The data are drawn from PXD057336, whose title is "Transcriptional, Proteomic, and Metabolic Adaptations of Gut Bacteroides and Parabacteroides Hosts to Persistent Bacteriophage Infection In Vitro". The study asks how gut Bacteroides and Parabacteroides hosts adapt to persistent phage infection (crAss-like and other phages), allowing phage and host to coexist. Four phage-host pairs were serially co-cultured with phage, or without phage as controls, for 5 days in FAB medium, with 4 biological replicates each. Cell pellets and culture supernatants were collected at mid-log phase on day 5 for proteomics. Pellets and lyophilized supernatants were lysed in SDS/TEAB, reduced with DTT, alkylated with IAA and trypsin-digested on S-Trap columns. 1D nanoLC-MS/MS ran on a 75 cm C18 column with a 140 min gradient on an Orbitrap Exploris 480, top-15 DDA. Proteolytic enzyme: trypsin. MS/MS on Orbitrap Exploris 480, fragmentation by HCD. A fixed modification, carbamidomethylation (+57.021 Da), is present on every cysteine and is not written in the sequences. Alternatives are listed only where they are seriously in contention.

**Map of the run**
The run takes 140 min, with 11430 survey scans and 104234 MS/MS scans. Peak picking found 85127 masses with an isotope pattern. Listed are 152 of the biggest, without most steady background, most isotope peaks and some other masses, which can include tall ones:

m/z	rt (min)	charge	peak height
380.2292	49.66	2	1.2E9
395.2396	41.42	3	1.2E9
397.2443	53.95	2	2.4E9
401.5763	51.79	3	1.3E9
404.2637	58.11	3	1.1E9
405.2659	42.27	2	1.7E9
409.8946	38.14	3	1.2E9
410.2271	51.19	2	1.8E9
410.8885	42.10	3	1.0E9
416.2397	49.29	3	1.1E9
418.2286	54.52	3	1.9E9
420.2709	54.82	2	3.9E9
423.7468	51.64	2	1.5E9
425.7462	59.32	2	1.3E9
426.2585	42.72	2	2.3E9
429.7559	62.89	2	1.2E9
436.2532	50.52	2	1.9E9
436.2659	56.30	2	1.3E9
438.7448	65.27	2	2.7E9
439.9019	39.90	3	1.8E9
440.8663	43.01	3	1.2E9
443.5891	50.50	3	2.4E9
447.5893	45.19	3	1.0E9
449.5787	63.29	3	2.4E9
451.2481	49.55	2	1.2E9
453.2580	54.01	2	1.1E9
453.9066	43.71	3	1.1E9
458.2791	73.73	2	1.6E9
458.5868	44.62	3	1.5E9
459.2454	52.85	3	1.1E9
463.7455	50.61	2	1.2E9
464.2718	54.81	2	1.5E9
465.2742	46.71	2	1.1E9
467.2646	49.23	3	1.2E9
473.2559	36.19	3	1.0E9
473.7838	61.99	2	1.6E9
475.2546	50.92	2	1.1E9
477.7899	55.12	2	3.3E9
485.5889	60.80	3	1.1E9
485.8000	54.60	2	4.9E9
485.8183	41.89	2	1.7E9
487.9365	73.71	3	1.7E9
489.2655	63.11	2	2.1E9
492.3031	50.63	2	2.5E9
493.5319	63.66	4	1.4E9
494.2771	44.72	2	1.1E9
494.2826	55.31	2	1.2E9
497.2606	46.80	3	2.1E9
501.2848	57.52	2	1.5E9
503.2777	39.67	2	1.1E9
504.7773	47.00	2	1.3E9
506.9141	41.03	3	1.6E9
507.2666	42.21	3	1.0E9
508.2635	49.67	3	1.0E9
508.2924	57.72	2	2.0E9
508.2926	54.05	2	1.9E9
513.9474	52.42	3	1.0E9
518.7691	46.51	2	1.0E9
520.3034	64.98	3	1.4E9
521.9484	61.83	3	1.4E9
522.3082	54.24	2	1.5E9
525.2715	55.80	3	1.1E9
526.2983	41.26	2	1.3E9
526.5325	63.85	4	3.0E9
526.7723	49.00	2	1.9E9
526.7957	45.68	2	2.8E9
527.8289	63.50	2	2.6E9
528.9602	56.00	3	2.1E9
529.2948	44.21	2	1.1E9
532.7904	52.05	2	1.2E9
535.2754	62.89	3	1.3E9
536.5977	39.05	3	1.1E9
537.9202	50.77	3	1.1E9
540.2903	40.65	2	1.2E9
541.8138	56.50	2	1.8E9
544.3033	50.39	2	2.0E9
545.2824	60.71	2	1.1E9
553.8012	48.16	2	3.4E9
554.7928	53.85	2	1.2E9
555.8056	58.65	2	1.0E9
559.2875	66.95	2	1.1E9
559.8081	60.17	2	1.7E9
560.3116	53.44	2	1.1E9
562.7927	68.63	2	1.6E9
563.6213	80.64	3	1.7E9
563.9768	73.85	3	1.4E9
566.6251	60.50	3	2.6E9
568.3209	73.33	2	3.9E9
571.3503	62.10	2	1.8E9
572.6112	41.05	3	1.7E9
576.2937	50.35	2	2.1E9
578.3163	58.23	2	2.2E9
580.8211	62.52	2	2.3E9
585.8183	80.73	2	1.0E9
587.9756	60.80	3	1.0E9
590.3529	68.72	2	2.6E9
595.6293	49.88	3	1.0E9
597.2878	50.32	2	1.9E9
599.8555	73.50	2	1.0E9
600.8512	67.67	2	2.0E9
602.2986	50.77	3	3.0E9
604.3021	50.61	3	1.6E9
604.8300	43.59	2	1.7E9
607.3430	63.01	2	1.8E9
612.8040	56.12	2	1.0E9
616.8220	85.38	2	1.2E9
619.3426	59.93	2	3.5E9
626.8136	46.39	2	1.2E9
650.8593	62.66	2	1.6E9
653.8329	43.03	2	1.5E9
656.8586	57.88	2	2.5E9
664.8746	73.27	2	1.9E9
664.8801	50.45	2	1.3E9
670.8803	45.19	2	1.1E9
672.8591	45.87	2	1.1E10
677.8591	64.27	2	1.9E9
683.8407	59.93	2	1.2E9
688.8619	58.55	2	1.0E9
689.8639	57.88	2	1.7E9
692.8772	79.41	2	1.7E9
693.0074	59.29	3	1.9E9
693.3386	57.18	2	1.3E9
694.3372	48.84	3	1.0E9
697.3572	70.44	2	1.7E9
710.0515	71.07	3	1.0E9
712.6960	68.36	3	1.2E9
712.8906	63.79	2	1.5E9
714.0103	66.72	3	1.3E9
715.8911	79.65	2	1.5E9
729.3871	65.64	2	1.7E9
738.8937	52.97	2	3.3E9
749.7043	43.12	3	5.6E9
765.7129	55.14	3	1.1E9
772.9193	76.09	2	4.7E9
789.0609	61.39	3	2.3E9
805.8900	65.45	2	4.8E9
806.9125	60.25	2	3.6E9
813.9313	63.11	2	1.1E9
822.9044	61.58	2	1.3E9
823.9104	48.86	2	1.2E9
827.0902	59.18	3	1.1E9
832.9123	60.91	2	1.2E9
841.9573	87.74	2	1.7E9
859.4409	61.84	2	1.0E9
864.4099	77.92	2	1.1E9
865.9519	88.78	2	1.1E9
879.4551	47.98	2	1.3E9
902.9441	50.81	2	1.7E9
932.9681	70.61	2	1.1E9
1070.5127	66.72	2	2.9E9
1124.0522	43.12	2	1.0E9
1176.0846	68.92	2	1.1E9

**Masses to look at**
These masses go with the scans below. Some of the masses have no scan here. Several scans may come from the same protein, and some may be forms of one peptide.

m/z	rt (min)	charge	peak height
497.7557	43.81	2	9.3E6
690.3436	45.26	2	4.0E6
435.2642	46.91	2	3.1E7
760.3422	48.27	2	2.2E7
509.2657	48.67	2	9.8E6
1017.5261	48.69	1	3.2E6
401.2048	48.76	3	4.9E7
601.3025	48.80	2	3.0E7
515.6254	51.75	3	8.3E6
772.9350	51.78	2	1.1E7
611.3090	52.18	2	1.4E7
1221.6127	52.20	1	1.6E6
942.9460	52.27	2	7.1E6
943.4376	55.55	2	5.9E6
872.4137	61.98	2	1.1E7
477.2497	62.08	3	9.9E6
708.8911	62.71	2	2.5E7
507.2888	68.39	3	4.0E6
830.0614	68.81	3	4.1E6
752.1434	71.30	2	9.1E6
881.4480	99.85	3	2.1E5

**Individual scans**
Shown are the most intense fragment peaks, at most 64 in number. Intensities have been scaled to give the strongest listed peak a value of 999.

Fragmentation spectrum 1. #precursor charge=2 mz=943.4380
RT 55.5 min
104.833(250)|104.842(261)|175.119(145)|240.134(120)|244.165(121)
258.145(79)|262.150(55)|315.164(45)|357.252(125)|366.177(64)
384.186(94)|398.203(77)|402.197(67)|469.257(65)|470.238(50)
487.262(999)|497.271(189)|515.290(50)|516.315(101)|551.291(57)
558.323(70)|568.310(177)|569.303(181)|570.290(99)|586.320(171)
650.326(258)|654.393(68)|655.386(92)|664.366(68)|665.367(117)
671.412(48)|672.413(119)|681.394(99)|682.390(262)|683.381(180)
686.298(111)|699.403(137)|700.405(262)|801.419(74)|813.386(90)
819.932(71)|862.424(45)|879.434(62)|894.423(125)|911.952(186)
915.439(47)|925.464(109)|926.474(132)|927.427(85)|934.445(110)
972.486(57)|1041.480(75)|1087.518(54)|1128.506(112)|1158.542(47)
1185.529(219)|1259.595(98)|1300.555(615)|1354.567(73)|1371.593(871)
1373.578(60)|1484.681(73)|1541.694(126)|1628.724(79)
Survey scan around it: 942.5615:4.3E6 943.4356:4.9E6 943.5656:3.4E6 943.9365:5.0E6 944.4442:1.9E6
Peak assignments: 175.119 y1, 240.134 b3-H2O, 258.145 b3, 262.150 y2, 384.186 b5-H2O, 402.197 b5, 469.257 y4-H2O, 470.238 y4-NH3, 487.262 y4, 497.271 b6-H2O, 558.323 a7, 568.310 b7-H2O, 586.320 b7, 650.326 y5, 686.298 y12++, 813.386 y6, 927.427 y7, 1041.480 y8, 1128.506 y9, 1185.529 y10, 1300.555 y11, 1354.567 y12-NH3, 1371.593 y12, 1484.681 y13, 1541.694 y14, 1628.724 y15
Matches:
#1 GTVSGIAN[+0.9840]GSNNYYPQSR: confident, 99%
From: TonB dependent receptor (BILFYP9_04245, A0A6N2X520, Bacteroides intestinalis)

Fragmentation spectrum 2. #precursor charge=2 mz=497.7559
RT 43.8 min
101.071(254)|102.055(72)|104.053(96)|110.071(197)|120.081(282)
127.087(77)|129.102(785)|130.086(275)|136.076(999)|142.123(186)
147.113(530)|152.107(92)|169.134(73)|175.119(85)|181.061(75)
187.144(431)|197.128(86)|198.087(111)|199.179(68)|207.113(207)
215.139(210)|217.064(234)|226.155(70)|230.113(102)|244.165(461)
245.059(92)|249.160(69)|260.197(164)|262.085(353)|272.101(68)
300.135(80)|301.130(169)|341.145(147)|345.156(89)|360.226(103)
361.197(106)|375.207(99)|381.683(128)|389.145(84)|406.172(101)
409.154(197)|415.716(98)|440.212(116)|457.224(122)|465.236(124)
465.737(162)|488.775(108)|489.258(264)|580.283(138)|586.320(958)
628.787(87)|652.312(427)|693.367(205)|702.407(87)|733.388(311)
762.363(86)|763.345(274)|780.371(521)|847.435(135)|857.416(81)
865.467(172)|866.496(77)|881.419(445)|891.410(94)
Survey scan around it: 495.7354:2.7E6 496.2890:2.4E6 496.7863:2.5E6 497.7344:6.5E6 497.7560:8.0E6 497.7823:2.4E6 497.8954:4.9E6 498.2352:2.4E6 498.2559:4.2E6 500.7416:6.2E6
Peak assignments: 101.071 immonium Q, 104.053 immonium M, 129.102 y1-H2O, 130.086 y1-NH3, 136.076 immonium Y, 147.113 y1, 187.144 a2, 197.128 b2-H2O, 215.139 b2, 226.155 y2-H2O, 244.165 y2, 375.207 y3, 406.172 internal QYN, 652.312 y5, 763.345 y6-NH3, 780.371 y6, 881.419 y7
Matches:
#1 LTQYNMPK: confident, 99%
From: TonB dependent receptor (BILFYP9_04245, A0A6N2X520, Bacteroides intestinalis)
Probably mixed in: M[+15.9949]NFPENVK (2+), giving 262.085 b2, 360.226 y3, 409.154 b3, 586.320 y5, 733.388 y6, 847.435 y7

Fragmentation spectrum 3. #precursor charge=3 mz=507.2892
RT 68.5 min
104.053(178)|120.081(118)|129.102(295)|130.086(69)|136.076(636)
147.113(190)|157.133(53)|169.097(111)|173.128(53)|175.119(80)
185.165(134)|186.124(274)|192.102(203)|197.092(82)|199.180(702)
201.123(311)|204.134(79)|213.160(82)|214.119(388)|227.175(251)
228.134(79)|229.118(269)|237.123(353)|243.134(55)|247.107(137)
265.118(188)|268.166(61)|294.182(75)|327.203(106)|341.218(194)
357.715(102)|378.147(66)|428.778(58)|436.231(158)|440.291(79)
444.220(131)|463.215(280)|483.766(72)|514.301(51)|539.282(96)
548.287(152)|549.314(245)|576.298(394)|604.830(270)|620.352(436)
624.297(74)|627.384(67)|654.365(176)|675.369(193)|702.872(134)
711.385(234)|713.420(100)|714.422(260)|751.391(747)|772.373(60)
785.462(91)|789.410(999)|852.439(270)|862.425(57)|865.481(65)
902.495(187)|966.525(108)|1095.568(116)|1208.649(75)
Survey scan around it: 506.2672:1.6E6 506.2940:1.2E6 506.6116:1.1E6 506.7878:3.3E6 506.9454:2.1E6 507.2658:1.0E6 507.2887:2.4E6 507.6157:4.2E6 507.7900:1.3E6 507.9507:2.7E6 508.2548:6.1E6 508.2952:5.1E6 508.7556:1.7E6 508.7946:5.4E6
Peak assignments: none
Matches: no reliable match
Seems to contain ions of: VNVLETLKEYNAK (3+), giving 147.113 y1, 214.119 b2, 624.297 y5, 865.481 y7, 966.525 y8, 1095.568 y9, 1208.649 y10

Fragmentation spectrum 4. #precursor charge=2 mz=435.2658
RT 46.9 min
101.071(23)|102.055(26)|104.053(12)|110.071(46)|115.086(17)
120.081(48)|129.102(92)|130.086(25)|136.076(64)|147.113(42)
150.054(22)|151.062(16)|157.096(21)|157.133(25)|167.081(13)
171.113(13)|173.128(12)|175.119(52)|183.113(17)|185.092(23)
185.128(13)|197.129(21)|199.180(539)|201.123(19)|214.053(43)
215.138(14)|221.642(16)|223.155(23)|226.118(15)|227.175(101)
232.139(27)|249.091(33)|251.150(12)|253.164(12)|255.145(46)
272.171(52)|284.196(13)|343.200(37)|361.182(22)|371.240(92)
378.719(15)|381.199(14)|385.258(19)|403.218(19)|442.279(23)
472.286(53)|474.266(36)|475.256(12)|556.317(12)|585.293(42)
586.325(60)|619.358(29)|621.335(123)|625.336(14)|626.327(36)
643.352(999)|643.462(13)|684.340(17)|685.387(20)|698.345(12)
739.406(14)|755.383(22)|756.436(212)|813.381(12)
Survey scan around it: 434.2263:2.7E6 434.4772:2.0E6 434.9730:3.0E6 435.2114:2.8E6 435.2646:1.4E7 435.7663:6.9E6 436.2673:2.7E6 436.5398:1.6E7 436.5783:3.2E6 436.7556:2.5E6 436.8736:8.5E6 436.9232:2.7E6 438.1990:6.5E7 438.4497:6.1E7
Peak assignments: 171.113 internal IG, 173.128 internal SL-CO, 175.119 y1, 183.113 internal SL-H2O, 199.180 a2, 201.123 internal SL, 227.175 b2, 255.145 y2-NH3, 272.171 y2, 284.196 b3, 378.719 y7++, 385.258 y3, 472.286 y4, 586.325 y5, 625.336 y6-H2O, 626.327 y6-NH3, 643.352 y6, 739.406 y7-NH3, 756.436 y7
Matches:
#1 IIGNSLPR: confident, 99%
From: TonB dependent receptor (BILFYP9_04245, A0A6N2X520, Bacteroides intestinalis)

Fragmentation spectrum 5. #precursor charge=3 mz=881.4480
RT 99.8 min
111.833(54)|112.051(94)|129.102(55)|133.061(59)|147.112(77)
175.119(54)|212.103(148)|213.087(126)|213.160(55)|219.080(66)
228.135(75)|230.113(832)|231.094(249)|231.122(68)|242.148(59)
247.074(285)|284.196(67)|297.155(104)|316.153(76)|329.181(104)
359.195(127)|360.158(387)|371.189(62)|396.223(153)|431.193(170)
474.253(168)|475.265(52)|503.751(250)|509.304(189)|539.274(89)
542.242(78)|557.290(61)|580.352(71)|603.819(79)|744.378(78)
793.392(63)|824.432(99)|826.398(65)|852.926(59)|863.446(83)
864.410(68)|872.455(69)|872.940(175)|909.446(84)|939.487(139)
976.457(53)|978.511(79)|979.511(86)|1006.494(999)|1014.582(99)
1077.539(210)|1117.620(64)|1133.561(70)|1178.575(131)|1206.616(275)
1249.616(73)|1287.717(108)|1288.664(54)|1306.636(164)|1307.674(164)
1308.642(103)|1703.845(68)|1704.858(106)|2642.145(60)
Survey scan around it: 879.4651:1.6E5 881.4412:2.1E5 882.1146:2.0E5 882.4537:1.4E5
Peak assignments: 175.119 y1, 212.103 internal GAT-H2O, 219.080 a2, 228.135 internal VGA, 230.113 internal GAT, 247.074 b2, 297.155 internal PAQ, 329.181 internal VGAT, 360.158 b3, 396.223 internal PAQV, 431.193 b4, 503.751 y9++, 509.304 internal PAQVL, 539.274 y10++, 826.398 b8, 909.446 y8, 939.487 b9, 1006.494 y9, 1077.539 y10, 1133.561 b11-NH3, 1178.575 y11, 1249.616 y12, 1306.636 y13, 1703.845 y17, 1704.858 y17 M+1
Matches:
#1 DMLAPAQVLPNSVGATAPYDNAGTLR: probable, 90%
From: TonB dependent receptor (BILFYP9_04245, A0A6N2X520, Bacteroides intestinalis)

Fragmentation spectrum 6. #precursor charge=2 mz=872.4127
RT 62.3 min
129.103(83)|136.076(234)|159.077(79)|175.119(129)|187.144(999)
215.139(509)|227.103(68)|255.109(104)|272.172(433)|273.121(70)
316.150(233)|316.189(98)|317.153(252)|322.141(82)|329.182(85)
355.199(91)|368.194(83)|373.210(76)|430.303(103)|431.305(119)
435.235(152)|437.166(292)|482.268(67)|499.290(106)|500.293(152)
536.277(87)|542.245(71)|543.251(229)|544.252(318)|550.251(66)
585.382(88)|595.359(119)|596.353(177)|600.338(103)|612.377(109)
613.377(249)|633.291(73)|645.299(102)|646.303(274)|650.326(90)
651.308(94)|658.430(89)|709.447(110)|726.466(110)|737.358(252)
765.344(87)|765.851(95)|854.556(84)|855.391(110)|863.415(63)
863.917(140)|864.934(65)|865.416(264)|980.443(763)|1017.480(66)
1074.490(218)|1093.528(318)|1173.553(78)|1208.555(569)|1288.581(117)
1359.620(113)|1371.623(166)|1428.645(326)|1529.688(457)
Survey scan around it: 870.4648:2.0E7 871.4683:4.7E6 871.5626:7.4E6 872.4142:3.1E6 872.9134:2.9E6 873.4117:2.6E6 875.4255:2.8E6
Peak assignments: 136.076 immonium Y, 159.077 internal TG, 175.119 y1, 187.144 a2, 215.139 b2, 272.172 y2, 316.189 b3, 322.141 internal TGY, 355.199 b4-H2O, 373.210 b4, 435.235 y3, 437.166 internal TGYD, 536.277 b5, 633.291 b6-H2O, 650.326 y5, 737.358 y6, 765.344 y13++, 765.851 y13++ M+1, 863.415 precursor-H2O++, 865.416 y7, 980.443 y8, 1093.528 y9, 1208.555 b11, 1371.623 y11, 1428.645 y12, 1529.688 y13
Matches:
#1 TITGYDIDQSNTYPR: confident, 99%
From: TonB dependent receptor (BILFYP9_04245, A0A6N2X520, Bacteroides intestinalis)
Probably mixed in: NGTIADVGDGMNPNIEK (2+), giving 273.121 b3, 600.338 y5, 1074.490 y10, 1173.553 y11, 1288.581 y12, 1359.620 y13

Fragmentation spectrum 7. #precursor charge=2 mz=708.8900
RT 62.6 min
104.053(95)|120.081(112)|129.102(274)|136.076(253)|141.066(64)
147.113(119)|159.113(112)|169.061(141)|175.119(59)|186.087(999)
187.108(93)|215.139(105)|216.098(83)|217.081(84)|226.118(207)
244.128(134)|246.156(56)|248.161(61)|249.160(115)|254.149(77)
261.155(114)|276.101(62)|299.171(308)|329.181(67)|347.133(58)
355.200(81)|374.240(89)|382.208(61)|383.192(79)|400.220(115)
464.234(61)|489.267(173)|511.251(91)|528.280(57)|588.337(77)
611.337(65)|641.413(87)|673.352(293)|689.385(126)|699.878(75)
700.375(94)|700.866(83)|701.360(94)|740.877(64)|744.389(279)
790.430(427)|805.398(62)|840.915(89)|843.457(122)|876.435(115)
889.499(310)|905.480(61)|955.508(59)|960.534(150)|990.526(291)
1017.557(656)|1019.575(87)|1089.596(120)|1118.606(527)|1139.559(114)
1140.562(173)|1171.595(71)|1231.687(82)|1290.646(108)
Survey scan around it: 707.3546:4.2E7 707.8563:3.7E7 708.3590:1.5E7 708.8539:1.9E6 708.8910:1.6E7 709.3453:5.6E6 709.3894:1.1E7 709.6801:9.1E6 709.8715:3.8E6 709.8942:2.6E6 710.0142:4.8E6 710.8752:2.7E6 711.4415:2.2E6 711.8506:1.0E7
Peak assignments: 129.102 y1-H2O, 147.113 y1, 169.061 b2-NH3, 186.087 b2, 215.139 internal LT, 244.128 y2-NH3, 261.155 y2, 299.171 b3, 329.181 internal NLT, 374.240 y3, 382.208 b4-H2O, 383.192 b4-NH3, 400.220 b4, 489.267 y4, 511.251 b6-NH3, 528.280 b6, 588.337 y5, 689.385 y6, 699.878 precursor-H2O++, 700.375 precursor-NH3++, 790.430 y7, 889.499 y8, 960.534 y9, 1017.557 y10, 1118.606 y11, 1231.687 y12
Matches:
#1 ANLTGAVTTVDLNK: confident, 99%
From: TonB dependent receptor (BILFYP9_04245, A0A6N2X520, Bacteroides intestinalis)
Probably mixed in: VSGMAAEGGNYVFVAPDKEGK (3+), giving 187.108 b2, 673.352 y6, 744.389 y7, 843.457 y8, 990.526 y9, 1089.596 y10

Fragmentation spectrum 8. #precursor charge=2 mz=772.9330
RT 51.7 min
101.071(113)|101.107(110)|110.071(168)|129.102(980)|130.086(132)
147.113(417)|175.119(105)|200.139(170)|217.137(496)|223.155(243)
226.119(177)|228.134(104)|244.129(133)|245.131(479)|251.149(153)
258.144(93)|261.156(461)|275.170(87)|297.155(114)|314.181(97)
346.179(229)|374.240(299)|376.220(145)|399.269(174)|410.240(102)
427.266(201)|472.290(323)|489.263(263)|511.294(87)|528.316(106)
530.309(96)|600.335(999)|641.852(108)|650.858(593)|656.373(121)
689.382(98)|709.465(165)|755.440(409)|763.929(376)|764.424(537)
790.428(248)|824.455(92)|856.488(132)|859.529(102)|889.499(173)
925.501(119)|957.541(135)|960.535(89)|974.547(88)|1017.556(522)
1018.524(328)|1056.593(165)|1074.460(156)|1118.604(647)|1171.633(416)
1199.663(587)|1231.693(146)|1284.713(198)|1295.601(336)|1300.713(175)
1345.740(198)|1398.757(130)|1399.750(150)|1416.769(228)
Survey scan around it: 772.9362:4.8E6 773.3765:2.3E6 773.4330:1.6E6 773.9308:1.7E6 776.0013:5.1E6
Relative to scan 7, the neutral mass is about 128.09 Da heavier. Recurring here: that scan's y4, y6, y7, y8, y9, y10, y11 and y12. Shifted by that mass: that scan's b2 to 314.181 (b3 here), b3 to 427.266 (b4 here), b4 to 528.316 (b5 here), b6 to 656.373 (b7 here).
Peak assignments: 101.107 a1, 129.102 y1-H2O, 130.086 y1-NH3, 147.113 y1, 200.139 b2, 228.134 internal NL, 244.129 y2-NH3, 261.156 y2, 297.155 b3-NH3, 314.181 b3, 374.240 y3, 399.269 a4, 410.240 b4-NH3, 427.266 b4, 489.263 y4, 528.316 b5, 656.373 b7, 689.382 y6, 755.440 b8, 763.929 precursor-H2O++, 764.424 precursor-NH3++, 790.428 y7, 856.488 b9, 889.499 y8, 957.541 b10, 960.535 y9, 1017.556 y10, 1118.604 y11, 1171.633 b12, 1231.693 y12, 1284.713 b13, 1345.740 y13, 1398.757 b14, 1399.750 y14-NH3, 1416.769 y14
Matches:
#1 KANLTGAVTTVDLNK: confident, 99%
From: TonB dependent receptor (BILFYP9_04245, A0A6N2X520, Bacteroides intestinalis)
Probably mixed in: MITPQDKELLTQK (2+), giving 245.131 b2, 275.170 y2, 346.179 b3, 376.220 y3, 859.529 y7, 974.547 y8, 1199.663 y10, 1300.713 y11

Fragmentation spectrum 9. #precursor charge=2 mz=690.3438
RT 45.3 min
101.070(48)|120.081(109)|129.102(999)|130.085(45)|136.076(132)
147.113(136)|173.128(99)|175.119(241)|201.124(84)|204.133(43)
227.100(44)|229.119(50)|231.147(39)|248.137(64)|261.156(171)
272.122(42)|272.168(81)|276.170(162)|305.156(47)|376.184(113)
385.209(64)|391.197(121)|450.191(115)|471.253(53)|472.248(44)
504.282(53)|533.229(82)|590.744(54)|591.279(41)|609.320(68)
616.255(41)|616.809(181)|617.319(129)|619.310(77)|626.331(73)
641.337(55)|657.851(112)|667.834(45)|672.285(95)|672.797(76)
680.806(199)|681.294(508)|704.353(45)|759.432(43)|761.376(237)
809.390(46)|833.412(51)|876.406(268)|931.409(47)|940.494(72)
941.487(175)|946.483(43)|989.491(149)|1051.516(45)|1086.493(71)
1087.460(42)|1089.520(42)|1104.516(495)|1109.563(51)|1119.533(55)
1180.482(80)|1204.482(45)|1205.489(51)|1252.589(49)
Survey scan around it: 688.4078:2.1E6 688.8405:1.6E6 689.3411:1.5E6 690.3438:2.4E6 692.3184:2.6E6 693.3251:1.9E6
Peak assignments: 120.081 immonium F, 129.102 y1-H2O, 130.085 y1-NH3, 147.113 y1, 204.133 y2, 261.156 y3, 276.170 b2, 376.184 y4, 391.197 b3, 471.253 y5-H2O, 504.282 b4, 616.809 y13++, 617.319 y7, 619.310 b5, 704.353 y8, 761.376 y9, 876.406 y10, 989.491 y11, 1104.516 y12, 1119.533 b11
Matches:
#1 FKDLDGSGAIDGGK: confident, 99%
From: TonB dependent receptor (BILFYP9_04245, A0A6N2X520, Bacteroides intestinalis)

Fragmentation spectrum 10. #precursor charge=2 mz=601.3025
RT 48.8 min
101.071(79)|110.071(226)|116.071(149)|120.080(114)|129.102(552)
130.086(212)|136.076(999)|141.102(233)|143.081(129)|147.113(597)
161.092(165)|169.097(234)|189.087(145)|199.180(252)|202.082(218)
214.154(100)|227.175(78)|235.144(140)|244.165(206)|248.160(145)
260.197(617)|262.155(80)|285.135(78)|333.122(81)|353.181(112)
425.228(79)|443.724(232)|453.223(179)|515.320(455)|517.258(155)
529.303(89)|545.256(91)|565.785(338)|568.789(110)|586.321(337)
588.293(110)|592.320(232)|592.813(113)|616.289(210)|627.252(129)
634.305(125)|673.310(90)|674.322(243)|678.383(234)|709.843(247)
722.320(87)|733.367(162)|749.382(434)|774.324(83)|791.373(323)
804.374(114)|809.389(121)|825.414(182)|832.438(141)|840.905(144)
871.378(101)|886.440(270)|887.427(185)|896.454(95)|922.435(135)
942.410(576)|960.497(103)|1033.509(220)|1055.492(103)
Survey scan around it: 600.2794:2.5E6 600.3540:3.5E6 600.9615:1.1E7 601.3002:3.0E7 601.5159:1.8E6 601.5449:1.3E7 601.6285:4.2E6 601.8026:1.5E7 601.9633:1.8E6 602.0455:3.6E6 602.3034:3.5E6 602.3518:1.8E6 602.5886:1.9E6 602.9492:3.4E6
Peak assignments: 110.071 immonium H, 120.080 immonium F, 129.102 y1-H2O, 130.086 y1-NH3, 136.076 immonium Y, 141.102 a2, 147.113 y1, 169.097 b2, 260.197 y2, 285.135 internal FH, 425.228 a4, 443.724 y8++, 453.223 b4, 517.258 y9++, 529.303 y5, 565.785 y10++, 586.321 y6, 588.293 a5, 616.289 b5, 673.310 b6, 749.382 y7, 886.440 y8, 942.410 b9, 1033.509 y9, 1055.492 b10
Matches:
#1 APFHYGPGDIK: confident, 99%
From: TonB dependent receptor (BILFYP9_04245, A0A6N2X520, Bacteroides intestinalis)
Probably mixed in: STTDKAEATAM[+15.9949]YPGITK (3+), giving 189.087 b2, 248.160 y2, 515.320 y5, 678.383 y6, 804.374 b8, 825.414 y7, 896.454 y8

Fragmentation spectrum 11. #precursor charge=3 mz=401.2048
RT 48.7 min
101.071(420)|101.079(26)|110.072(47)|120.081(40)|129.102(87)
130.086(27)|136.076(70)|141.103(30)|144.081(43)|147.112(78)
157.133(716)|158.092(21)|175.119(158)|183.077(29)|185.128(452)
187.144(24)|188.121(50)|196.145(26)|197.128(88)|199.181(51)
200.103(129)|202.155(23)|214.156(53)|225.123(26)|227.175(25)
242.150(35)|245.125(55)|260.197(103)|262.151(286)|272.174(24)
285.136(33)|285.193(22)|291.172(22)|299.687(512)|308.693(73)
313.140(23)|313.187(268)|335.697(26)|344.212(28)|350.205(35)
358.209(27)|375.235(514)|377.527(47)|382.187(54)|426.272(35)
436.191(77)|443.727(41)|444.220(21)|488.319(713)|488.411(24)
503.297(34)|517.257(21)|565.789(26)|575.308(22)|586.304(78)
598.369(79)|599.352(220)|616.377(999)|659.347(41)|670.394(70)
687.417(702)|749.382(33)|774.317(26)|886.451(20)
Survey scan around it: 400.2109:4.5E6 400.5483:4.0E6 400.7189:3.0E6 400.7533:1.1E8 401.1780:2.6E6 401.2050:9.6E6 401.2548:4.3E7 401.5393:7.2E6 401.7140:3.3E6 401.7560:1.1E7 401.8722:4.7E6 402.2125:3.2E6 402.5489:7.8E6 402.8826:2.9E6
Same neutral mass as scan 10, at another charge and at about the same time. Shared peaks include that scan's y1, y2, y7, y8, y8++, y9++ and y10++.
Peak assignments: 110.072 immonium H, 120.081 immonium F, 129.102 y1-H2O, 130.086 y1-NH3, 136.076 immonium Y, 141.103 a2, 147.112 y1, 260.197 y2, 377.527 y10+++, 443.727 y8++, 517.257 y9++, 565.789 y10++, 749.382 y7, 886.451 y8
Matches:
#1 APFHYGPGDIK: probable, 90%
From: TonB dependent receptor (BILFYP9_04245, A0A6N2X520, Bacteroides intestinalis)
Probably mixed in: LAQILSR (2+), giving 175.119 y1, 185.128 b2, 262.151 y2, 313.187 b3, 375.235 y3, 426.272 b4, 488.319 y4, 616.377 y5, 687.417 y6

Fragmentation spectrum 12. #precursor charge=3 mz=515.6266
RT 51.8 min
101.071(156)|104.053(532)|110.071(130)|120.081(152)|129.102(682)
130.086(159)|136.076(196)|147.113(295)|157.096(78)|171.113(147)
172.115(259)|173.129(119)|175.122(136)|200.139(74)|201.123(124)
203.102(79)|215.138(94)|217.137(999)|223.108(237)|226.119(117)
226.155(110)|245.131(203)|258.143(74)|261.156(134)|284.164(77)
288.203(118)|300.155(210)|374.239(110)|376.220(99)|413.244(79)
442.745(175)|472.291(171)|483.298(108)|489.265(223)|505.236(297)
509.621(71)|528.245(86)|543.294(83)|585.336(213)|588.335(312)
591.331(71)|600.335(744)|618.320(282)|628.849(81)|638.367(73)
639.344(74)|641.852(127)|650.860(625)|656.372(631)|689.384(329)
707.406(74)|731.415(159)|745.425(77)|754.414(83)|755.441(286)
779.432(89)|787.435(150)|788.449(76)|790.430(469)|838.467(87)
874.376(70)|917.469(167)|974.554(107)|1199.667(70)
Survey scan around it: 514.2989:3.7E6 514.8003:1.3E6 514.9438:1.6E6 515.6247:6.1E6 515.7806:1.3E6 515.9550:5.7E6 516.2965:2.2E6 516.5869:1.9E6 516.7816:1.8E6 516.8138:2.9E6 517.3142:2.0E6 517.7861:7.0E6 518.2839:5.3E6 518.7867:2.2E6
Same neutral mass as scan 8, in a different charge state and at about the same time. The peaks in common include scan 8's b7, b8, y1, y2, y3, y4, y6 and y7.
Peak assignments: 129.102 y1-H2O, 130.086 y1-NH3, 147.113 y1, 200.139 b2, 261.156 y2, 284.164 b6-H2O++, 374.239 y3, 489.265 y4, 509.621 precursor-H2O+++, 585.336 b6, 588.335 y5, 638.367 b7-H2O, 639.344 b7-NH3, 656.372 b7, 689.384 y6, 755.441 b8, 790.430 y7
Matches:
#1 KANLTGAVTTVDLNK: confident, 99%
From: TonB dependent receptor (BILFYP9_04245, A0A6N2X520, Bacteroides intestinalis)

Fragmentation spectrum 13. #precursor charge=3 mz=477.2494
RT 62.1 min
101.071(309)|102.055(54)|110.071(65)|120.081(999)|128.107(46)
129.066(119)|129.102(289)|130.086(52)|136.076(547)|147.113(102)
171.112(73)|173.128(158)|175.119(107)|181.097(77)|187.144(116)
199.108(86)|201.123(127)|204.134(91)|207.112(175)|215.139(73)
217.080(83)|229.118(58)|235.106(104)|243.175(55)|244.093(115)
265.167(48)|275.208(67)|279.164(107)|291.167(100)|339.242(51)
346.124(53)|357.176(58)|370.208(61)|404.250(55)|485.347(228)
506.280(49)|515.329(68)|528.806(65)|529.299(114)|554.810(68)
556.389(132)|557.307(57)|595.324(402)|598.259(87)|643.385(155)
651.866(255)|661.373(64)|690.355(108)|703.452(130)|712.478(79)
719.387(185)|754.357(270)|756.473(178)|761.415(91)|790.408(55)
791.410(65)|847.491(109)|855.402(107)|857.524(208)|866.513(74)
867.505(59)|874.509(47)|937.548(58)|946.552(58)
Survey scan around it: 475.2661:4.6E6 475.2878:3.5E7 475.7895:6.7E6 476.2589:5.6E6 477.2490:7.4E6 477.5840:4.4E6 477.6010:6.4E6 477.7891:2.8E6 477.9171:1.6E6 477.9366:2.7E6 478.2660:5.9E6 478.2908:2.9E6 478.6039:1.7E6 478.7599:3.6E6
Peak assignments: 102.055 immonium E, 120.081 immonium F, 129.102 y1-H2O, 130.086 y1-NH3, 136.076 immonium Y, 147.113 y1, 207.112 a2, 235.106 b2, 243.175 y4++, 275.208 y2, 346.124 internal SEE, 485.347 y4, 556.389 y5, 703.452 y6, 866.513 y7, 937.548 y8
Matches:
#1 FSEEAYFAPLKK: confident, 99%
From: TonB dependent receptor (BILFYP9_04245, A0A6N2X520, Bacteroides intestinalis)
Probably mixed in: GAIDQVKSDILSGK (3+), giving 129.066 b2, 204.134 y2, 291.167 y3, 357.176 b4, 404.250 y4, 847.491 y8, 946.552 y9

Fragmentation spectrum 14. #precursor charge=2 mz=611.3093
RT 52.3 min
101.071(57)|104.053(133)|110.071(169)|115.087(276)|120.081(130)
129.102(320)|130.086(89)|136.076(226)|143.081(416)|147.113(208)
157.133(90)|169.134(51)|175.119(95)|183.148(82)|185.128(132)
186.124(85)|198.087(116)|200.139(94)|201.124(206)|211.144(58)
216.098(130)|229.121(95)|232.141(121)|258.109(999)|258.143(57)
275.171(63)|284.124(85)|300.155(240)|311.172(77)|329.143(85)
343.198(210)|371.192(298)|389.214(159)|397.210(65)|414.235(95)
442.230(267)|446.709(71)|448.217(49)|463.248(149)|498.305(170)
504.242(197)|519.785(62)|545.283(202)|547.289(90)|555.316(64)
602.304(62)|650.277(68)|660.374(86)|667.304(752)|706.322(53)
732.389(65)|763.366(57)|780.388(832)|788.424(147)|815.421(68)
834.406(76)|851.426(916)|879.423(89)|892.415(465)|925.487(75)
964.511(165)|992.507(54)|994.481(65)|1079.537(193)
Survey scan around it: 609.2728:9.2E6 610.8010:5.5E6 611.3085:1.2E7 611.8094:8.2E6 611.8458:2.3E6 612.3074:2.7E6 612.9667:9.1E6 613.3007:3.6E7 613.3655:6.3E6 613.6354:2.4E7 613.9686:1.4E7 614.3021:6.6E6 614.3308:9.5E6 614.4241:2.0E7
Peak assignments: 101.071 immonium Q, 115.087 a2, 129.102 y1-H2O, 130.086 y1-NH3, 136.076 immonium Y, 143.081 b2, 147.113 y1, 157.133 internal LA-CO, 185.128 internal LA, 258.109 b3, 258.143 y2-NH3, 275.171 y2, 300.155 internal ADL, 343.198 a4, 371.192 b4, 389.214 y3, 414.235 a5, 442.230 b5, 504.242 y4, 555.316 b6, 602.304 precursor-H2O++, 650.277 y5-NH3, 667.304 y5, 763.366 y6-NH3, 780.388 y6, 834.406 y7-NH3, 851.426 y7, 964.511 y8, 1079.537 y9
Matches:
#1 AADLAIYDNQK: confident, 99%
From: TonB dependent receptor (BILFYP9_04245, A0A6N2X520, Bacteroides intestinalis)

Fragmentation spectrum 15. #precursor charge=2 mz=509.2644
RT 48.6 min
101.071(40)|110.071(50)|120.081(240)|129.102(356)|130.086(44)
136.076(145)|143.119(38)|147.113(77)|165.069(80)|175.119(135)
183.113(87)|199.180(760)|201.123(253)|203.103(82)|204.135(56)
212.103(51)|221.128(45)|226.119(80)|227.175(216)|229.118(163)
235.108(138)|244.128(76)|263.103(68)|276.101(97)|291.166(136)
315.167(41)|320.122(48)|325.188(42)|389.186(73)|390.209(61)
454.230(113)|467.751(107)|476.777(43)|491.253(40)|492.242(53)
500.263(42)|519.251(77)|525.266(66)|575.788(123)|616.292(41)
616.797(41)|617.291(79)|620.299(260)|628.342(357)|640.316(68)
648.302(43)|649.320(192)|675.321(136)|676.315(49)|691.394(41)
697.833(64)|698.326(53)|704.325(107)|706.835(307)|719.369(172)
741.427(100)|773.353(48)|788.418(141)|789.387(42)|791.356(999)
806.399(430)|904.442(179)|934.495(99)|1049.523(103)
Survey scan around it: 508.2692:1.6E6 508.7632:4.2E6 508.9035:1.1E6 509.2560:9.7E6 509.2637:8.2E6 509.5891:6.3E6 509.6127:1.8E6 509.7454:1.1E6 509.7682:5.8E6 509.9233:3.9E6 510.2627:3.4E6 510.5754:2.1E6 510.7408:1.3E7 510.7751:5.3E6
Peak assignments: 129.102 y1-H2O, 130.086 y1-NH3, 136.076 immonium Y, 147.113 y1, 199.180 a2, 204.135 y2, 227.175 b2, 291.166 y3, 454.230 y4, 500.263 precursor-H2O++, 617.291 y5, 704.325 y6, 773.353 y7-H2O, 791.356 y7, 904.442 y8
Matches:
#1 LLSSYYSGK: confident, 99%
From: TonB dependent receptor (BILFYP9_04245, A0A6N2X520, Bacteroides intestinalis)
Probably mixed in: IDFTDKSVTENTR (3+), giving 175.119 y1, 229.118 b2, 390.209 y3, 519.251 y4, 620.299 y5, 719.369 y6, 806.399 y7, 934.495 y8, 1049.523 y9

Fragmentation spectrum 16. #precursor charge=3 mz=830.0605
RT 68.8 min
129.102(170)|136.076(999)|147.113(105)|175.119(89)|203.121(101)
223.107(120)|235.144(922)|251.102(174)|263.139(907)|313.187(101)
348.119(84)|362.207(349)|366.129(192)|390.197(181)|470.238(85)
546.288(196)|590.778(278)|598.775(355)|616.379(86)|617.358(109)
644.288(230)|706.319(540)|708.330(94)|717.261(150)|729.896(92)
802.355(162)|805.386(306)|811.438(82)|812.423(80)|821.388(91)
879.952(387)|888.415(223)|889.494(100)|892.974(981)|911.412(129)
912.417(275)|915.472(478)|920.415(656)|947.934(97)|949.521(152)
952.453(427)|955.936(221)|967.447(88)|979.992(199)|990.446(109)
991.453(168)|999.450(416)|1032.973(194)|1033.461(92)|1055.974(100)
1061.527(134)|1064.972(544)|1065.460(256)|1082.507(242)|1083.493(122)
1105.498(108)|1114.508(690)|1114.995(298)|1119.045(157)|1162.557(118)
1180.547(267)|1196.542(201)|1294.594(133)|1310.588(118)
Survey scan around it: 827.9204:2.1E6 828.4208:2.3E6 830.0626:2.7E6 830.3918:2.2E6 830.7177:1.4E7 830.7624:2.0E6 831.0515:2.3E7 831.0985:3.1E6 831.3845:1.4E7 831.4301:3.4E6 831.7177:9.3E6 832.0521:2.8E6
Peak assignments: none
Matches: not identified
Seems to contain ions of: YVVM[+15.9949]SAPSKDDTPMFVCGVNEK (3+), giving 147.113 y1, 263.139 b2, 362.207 b3, 390.197 y3, 546.288 y5, 706.319 y6, 805.386 y7, 952.453 y8, 1083.493 y9, 1180.547 y10, 1310.588 b12

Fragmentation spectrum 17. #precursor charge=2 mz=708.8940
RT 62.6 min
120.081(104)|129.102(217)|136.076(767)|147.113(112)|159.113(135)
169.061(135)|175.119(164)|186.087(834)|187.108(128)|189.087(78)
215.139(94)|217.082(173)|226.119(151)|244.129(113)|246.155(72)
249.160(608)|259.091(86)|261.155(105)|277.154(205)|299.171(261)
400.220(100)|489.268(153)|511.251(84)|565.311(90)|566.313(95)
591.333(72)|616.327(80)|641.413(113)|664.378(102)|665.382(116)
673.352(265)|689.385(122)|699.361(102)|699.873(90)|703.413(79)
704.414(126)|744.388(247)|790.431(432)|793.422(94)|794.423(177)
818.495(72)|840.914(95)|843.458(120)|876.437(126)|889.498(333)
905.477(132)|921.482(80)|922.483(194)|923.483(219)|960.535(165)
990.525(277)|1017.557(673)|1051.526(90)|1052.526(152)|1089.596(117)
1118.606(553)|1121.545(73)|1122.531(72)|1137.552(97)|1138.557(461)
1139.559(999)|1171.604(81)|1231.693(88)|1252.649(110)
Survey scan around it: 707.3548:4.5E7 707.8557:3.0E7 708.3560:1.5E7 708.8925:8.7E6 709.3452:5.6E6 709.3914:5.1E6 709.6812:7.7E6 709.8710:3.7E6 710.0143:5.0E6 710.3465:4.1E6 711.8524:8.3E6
Same precursor as scan 7 and at about the same time. Shared peaks include that scan's y4, y6, y7, y8, y9, y10, y11 and y12.
Peak assignments: 129.102 y1-H2O, 147.113 y1, 169.061 b2-NH3, 186.087 b2, 244.129 y2-NH3, 261.155 y2, 299.171 b3, 400.220 b4, 489.268 y4, 511.251 b6-NH3, 689.385 y6, 790.431 y7, 889.498 y8, 960.535 y9, 1017.557 y10, 1118.606 y11, 1231.693 y12, 1252.649 b13-H2O
Matches:
#1 ANLTGAVTTVDLNK: probable, 90%
From: TonB dependent receptor (BILFYP9_04245, A0A6N2X520, Bacteroides intestinalis)
Probably mixed in: YLSEQEVNYLR (2+), giving 175.119 y1, 277.154 b2, 565.311 y4, 664.378 y5, 793.422 y6, 921.482 y7, 1137.552 y9

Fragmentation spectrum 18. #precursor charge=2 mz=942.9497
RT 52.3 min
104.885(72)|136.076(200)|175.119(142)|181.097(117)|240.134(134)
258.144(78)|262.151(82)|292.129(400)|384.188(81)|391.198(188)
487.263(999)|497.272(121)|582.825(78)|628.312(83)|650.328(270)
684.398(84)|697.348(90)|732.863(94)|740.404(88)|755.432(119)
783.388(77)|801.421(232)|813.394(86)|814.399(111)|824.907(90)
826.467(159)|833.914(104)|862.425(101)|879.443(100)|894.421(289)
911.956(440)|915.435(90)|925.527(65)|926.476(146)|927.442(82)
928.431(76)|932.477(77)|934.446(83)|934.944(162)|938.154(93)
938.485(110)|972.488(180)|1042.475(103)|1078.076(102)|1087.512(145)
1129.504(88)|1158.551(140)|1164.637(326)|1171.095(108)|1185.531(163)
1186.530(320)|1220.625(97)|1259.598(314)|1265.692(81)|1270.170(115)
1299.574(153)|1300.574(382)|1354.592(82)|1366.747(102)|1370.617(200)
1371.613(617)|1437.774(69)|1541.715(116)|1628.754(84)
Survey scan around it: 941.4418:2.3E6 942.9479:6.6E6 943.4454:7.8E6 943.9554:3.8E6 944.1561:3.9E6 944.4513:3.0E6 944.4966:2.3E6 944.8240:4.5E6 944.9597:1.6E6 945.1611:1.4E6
Relative to scan 1, this peptide measures about 0.98 Da lighter. Recurring here: scan 1's b3, y1, y2, y4, y5, y6, y7 and y10. Shifted by that mass: that scan's y11 to 1299.574, y12 to 1370.617.
Peak assignments: 136.076 immonium Y, 175.119 y1, 240.134 b3-H2O, 258.144 b3, 262.151 y2, 384.188 b5-H2O, 487.263 y4, 497.272 b6-H2O, 650.328 y5, 813.394 y6, 927.442 y7, 1185.531 y10, 1299.574 y11, 1370.617 y12
Matches:
#1 GTVSGIANGSNNYYPQSR: confident, 99%
From: TonB dependent receptor (BILFYP9_04245, A0A6N2X520, Bacteroides intestinalis)

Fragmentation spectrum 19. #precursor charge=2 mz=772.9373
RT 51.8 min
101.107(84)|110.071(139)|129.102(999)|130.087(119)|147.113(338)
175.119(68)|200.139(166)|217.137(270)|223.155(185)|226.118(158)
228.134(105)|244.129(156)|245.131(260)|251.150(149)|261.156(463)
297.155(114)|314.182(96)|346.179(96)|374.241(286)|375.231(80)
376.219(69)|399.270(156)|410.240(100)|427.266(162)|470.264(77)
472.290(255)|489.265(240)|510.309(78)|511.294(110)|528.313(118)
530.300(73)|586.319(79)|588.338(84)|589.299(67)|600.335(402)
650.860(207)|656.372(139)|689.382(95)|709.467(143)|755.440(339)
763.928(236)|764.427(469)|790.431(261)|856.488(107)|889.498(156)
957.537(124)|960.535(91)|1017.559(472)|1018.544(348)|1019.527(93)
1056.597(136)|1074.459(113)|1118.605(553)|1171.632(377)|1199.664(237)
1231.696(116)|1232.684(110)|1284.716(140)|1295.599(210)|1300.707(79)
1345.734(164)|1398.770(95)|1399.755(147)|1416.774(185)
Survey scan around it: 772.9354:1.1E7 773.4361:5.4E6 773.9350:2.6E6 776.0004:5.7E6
The same neutral mass as scan 12, at another charge and at about the same time. Shared peaks include scan 12's b8, y1, y2, y3, y4, y5, y6 and y7.
Peak assignments: 101.107 a1, 129.102 y1-H2O, 130.087 y1-NH3, 147.113 y1, 200.139 b2, 228.134 internal NL, 244.129 y2-NH3, 261.156 y2, 297.155 b3-NH3, 314.182 b3, 374.241 y3, 399.270 a4, 410.240 b4-NH3, 427.266 b4, 470.264 b10-H2O++, 489.265 y4, 528.313 b5, 586.319 b12++, 588.338 y5, 656.372 b7, 689.382 y6, 755.440 b8, 763.928 precursor-H2O++, 764.427 precursor-NH3++, 790.431 y7, 856.488 b9, 889.498 y8, 957.537 b10, 960.535 y9, 1017.559 y10, 1056.597 b11, 1118.605 y11, 1171.632 b12, 1231.696 y12, 1284.716 b13, 1345.734 y13, 1398.770 b14, 1416.774 y14
Matches:
#1 KANLTGAVTTVDLNK: confident, 99%
From: TonB dependent receptor (BILFYP9_04245, A0A6N2X520, Bacteroides intestinalis)
Probably mixed in: MITPQDKELLTQK (2+), giving 245.131 b2, 346.179 b3, 376.219 y3, 1199.664 y10, 1300.707 y11

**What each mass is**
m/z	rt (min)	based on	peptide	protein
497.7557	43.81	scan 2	LTQYNMPK	TonB dependent receptor (A0A6N2X520)
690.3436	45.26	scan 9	FKDLDGSGAIDGGK	TonB dependent receptor (A0A6N2X520)
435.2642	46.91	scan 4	IIGNSLPR	TonB dependent receptor (A0A6N2X520)
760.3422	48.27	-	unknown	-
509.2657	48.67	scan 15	LLSSYYSGK	TonB dependent receptor (A0A6N2X520)
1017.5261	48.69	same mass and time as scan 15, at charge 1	LLSSYYSGK	TonB dependent receptor (A0A6N2X520)
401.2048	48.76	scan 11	APFHYGPGDIK	TonB dependent receptor (A0A6N2X520)
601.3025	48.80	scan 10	APFHYGPGDIK	TonB dependent receptor (A0A6N2X520)
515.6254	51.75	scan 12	KANLTGAVTTVDLNK	TonB dependent receptor (A0A6N2X520)
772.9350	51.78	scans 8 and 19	KANLTGAVTTVDLNK	TonB dependent receptor (A0A6N2X520)
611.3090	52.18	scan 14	AADLAIYDNQK	TonB dependent receptor (A0A6N2X520)
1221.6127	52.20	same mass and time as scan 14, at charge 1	AADLAIYDNQK	TonB dependent receptor (A0A6N2X520)
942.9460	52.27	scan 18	GTVSGIANGSNNYYPQSR	TonB dependent receptor (A0A6N2X520)
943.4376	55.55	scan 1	GTVSGIAN[+0.9840]GSNNYYPQSR	TonB dependent receptor (A0A6N2X520)
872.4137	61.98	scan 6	TITGYDIDQSNTYPR	TonB dependent receptor (A0A6N2X520)
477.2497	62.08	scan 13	FSEEAYFAPLKK	TonB dependent receptor (A0A6N2X520)
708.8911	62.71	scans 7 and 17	ANLTGAVTTVDLNK	TonB dependent receptor (A0A6N2X520)
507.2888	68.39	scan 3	unknown	-
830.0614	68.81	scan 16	unknown	-
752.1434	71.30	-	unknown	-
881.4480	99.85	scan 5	DMLAPAQVLPNSVGATAPYDNAGTLR	TonB dependent receptor (A0A6N2X520)

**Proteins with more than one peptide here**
- Scans 1, 2, 4, 5, 6, 7, 8, 9, 10, 11, 12, 13, 14, 15, 17, 18 and 19: 12 peptides of TonB dependent receptor (BILFYP9_04245, A0A6N2X520, Bacteroides intestinalis). These scans cover residues 139-153, 671-682, 735-742, 782-807, 848-856, 899-923, 934-941, 982-992, 1005-1019 and 1028-1045 of its 1130 residues.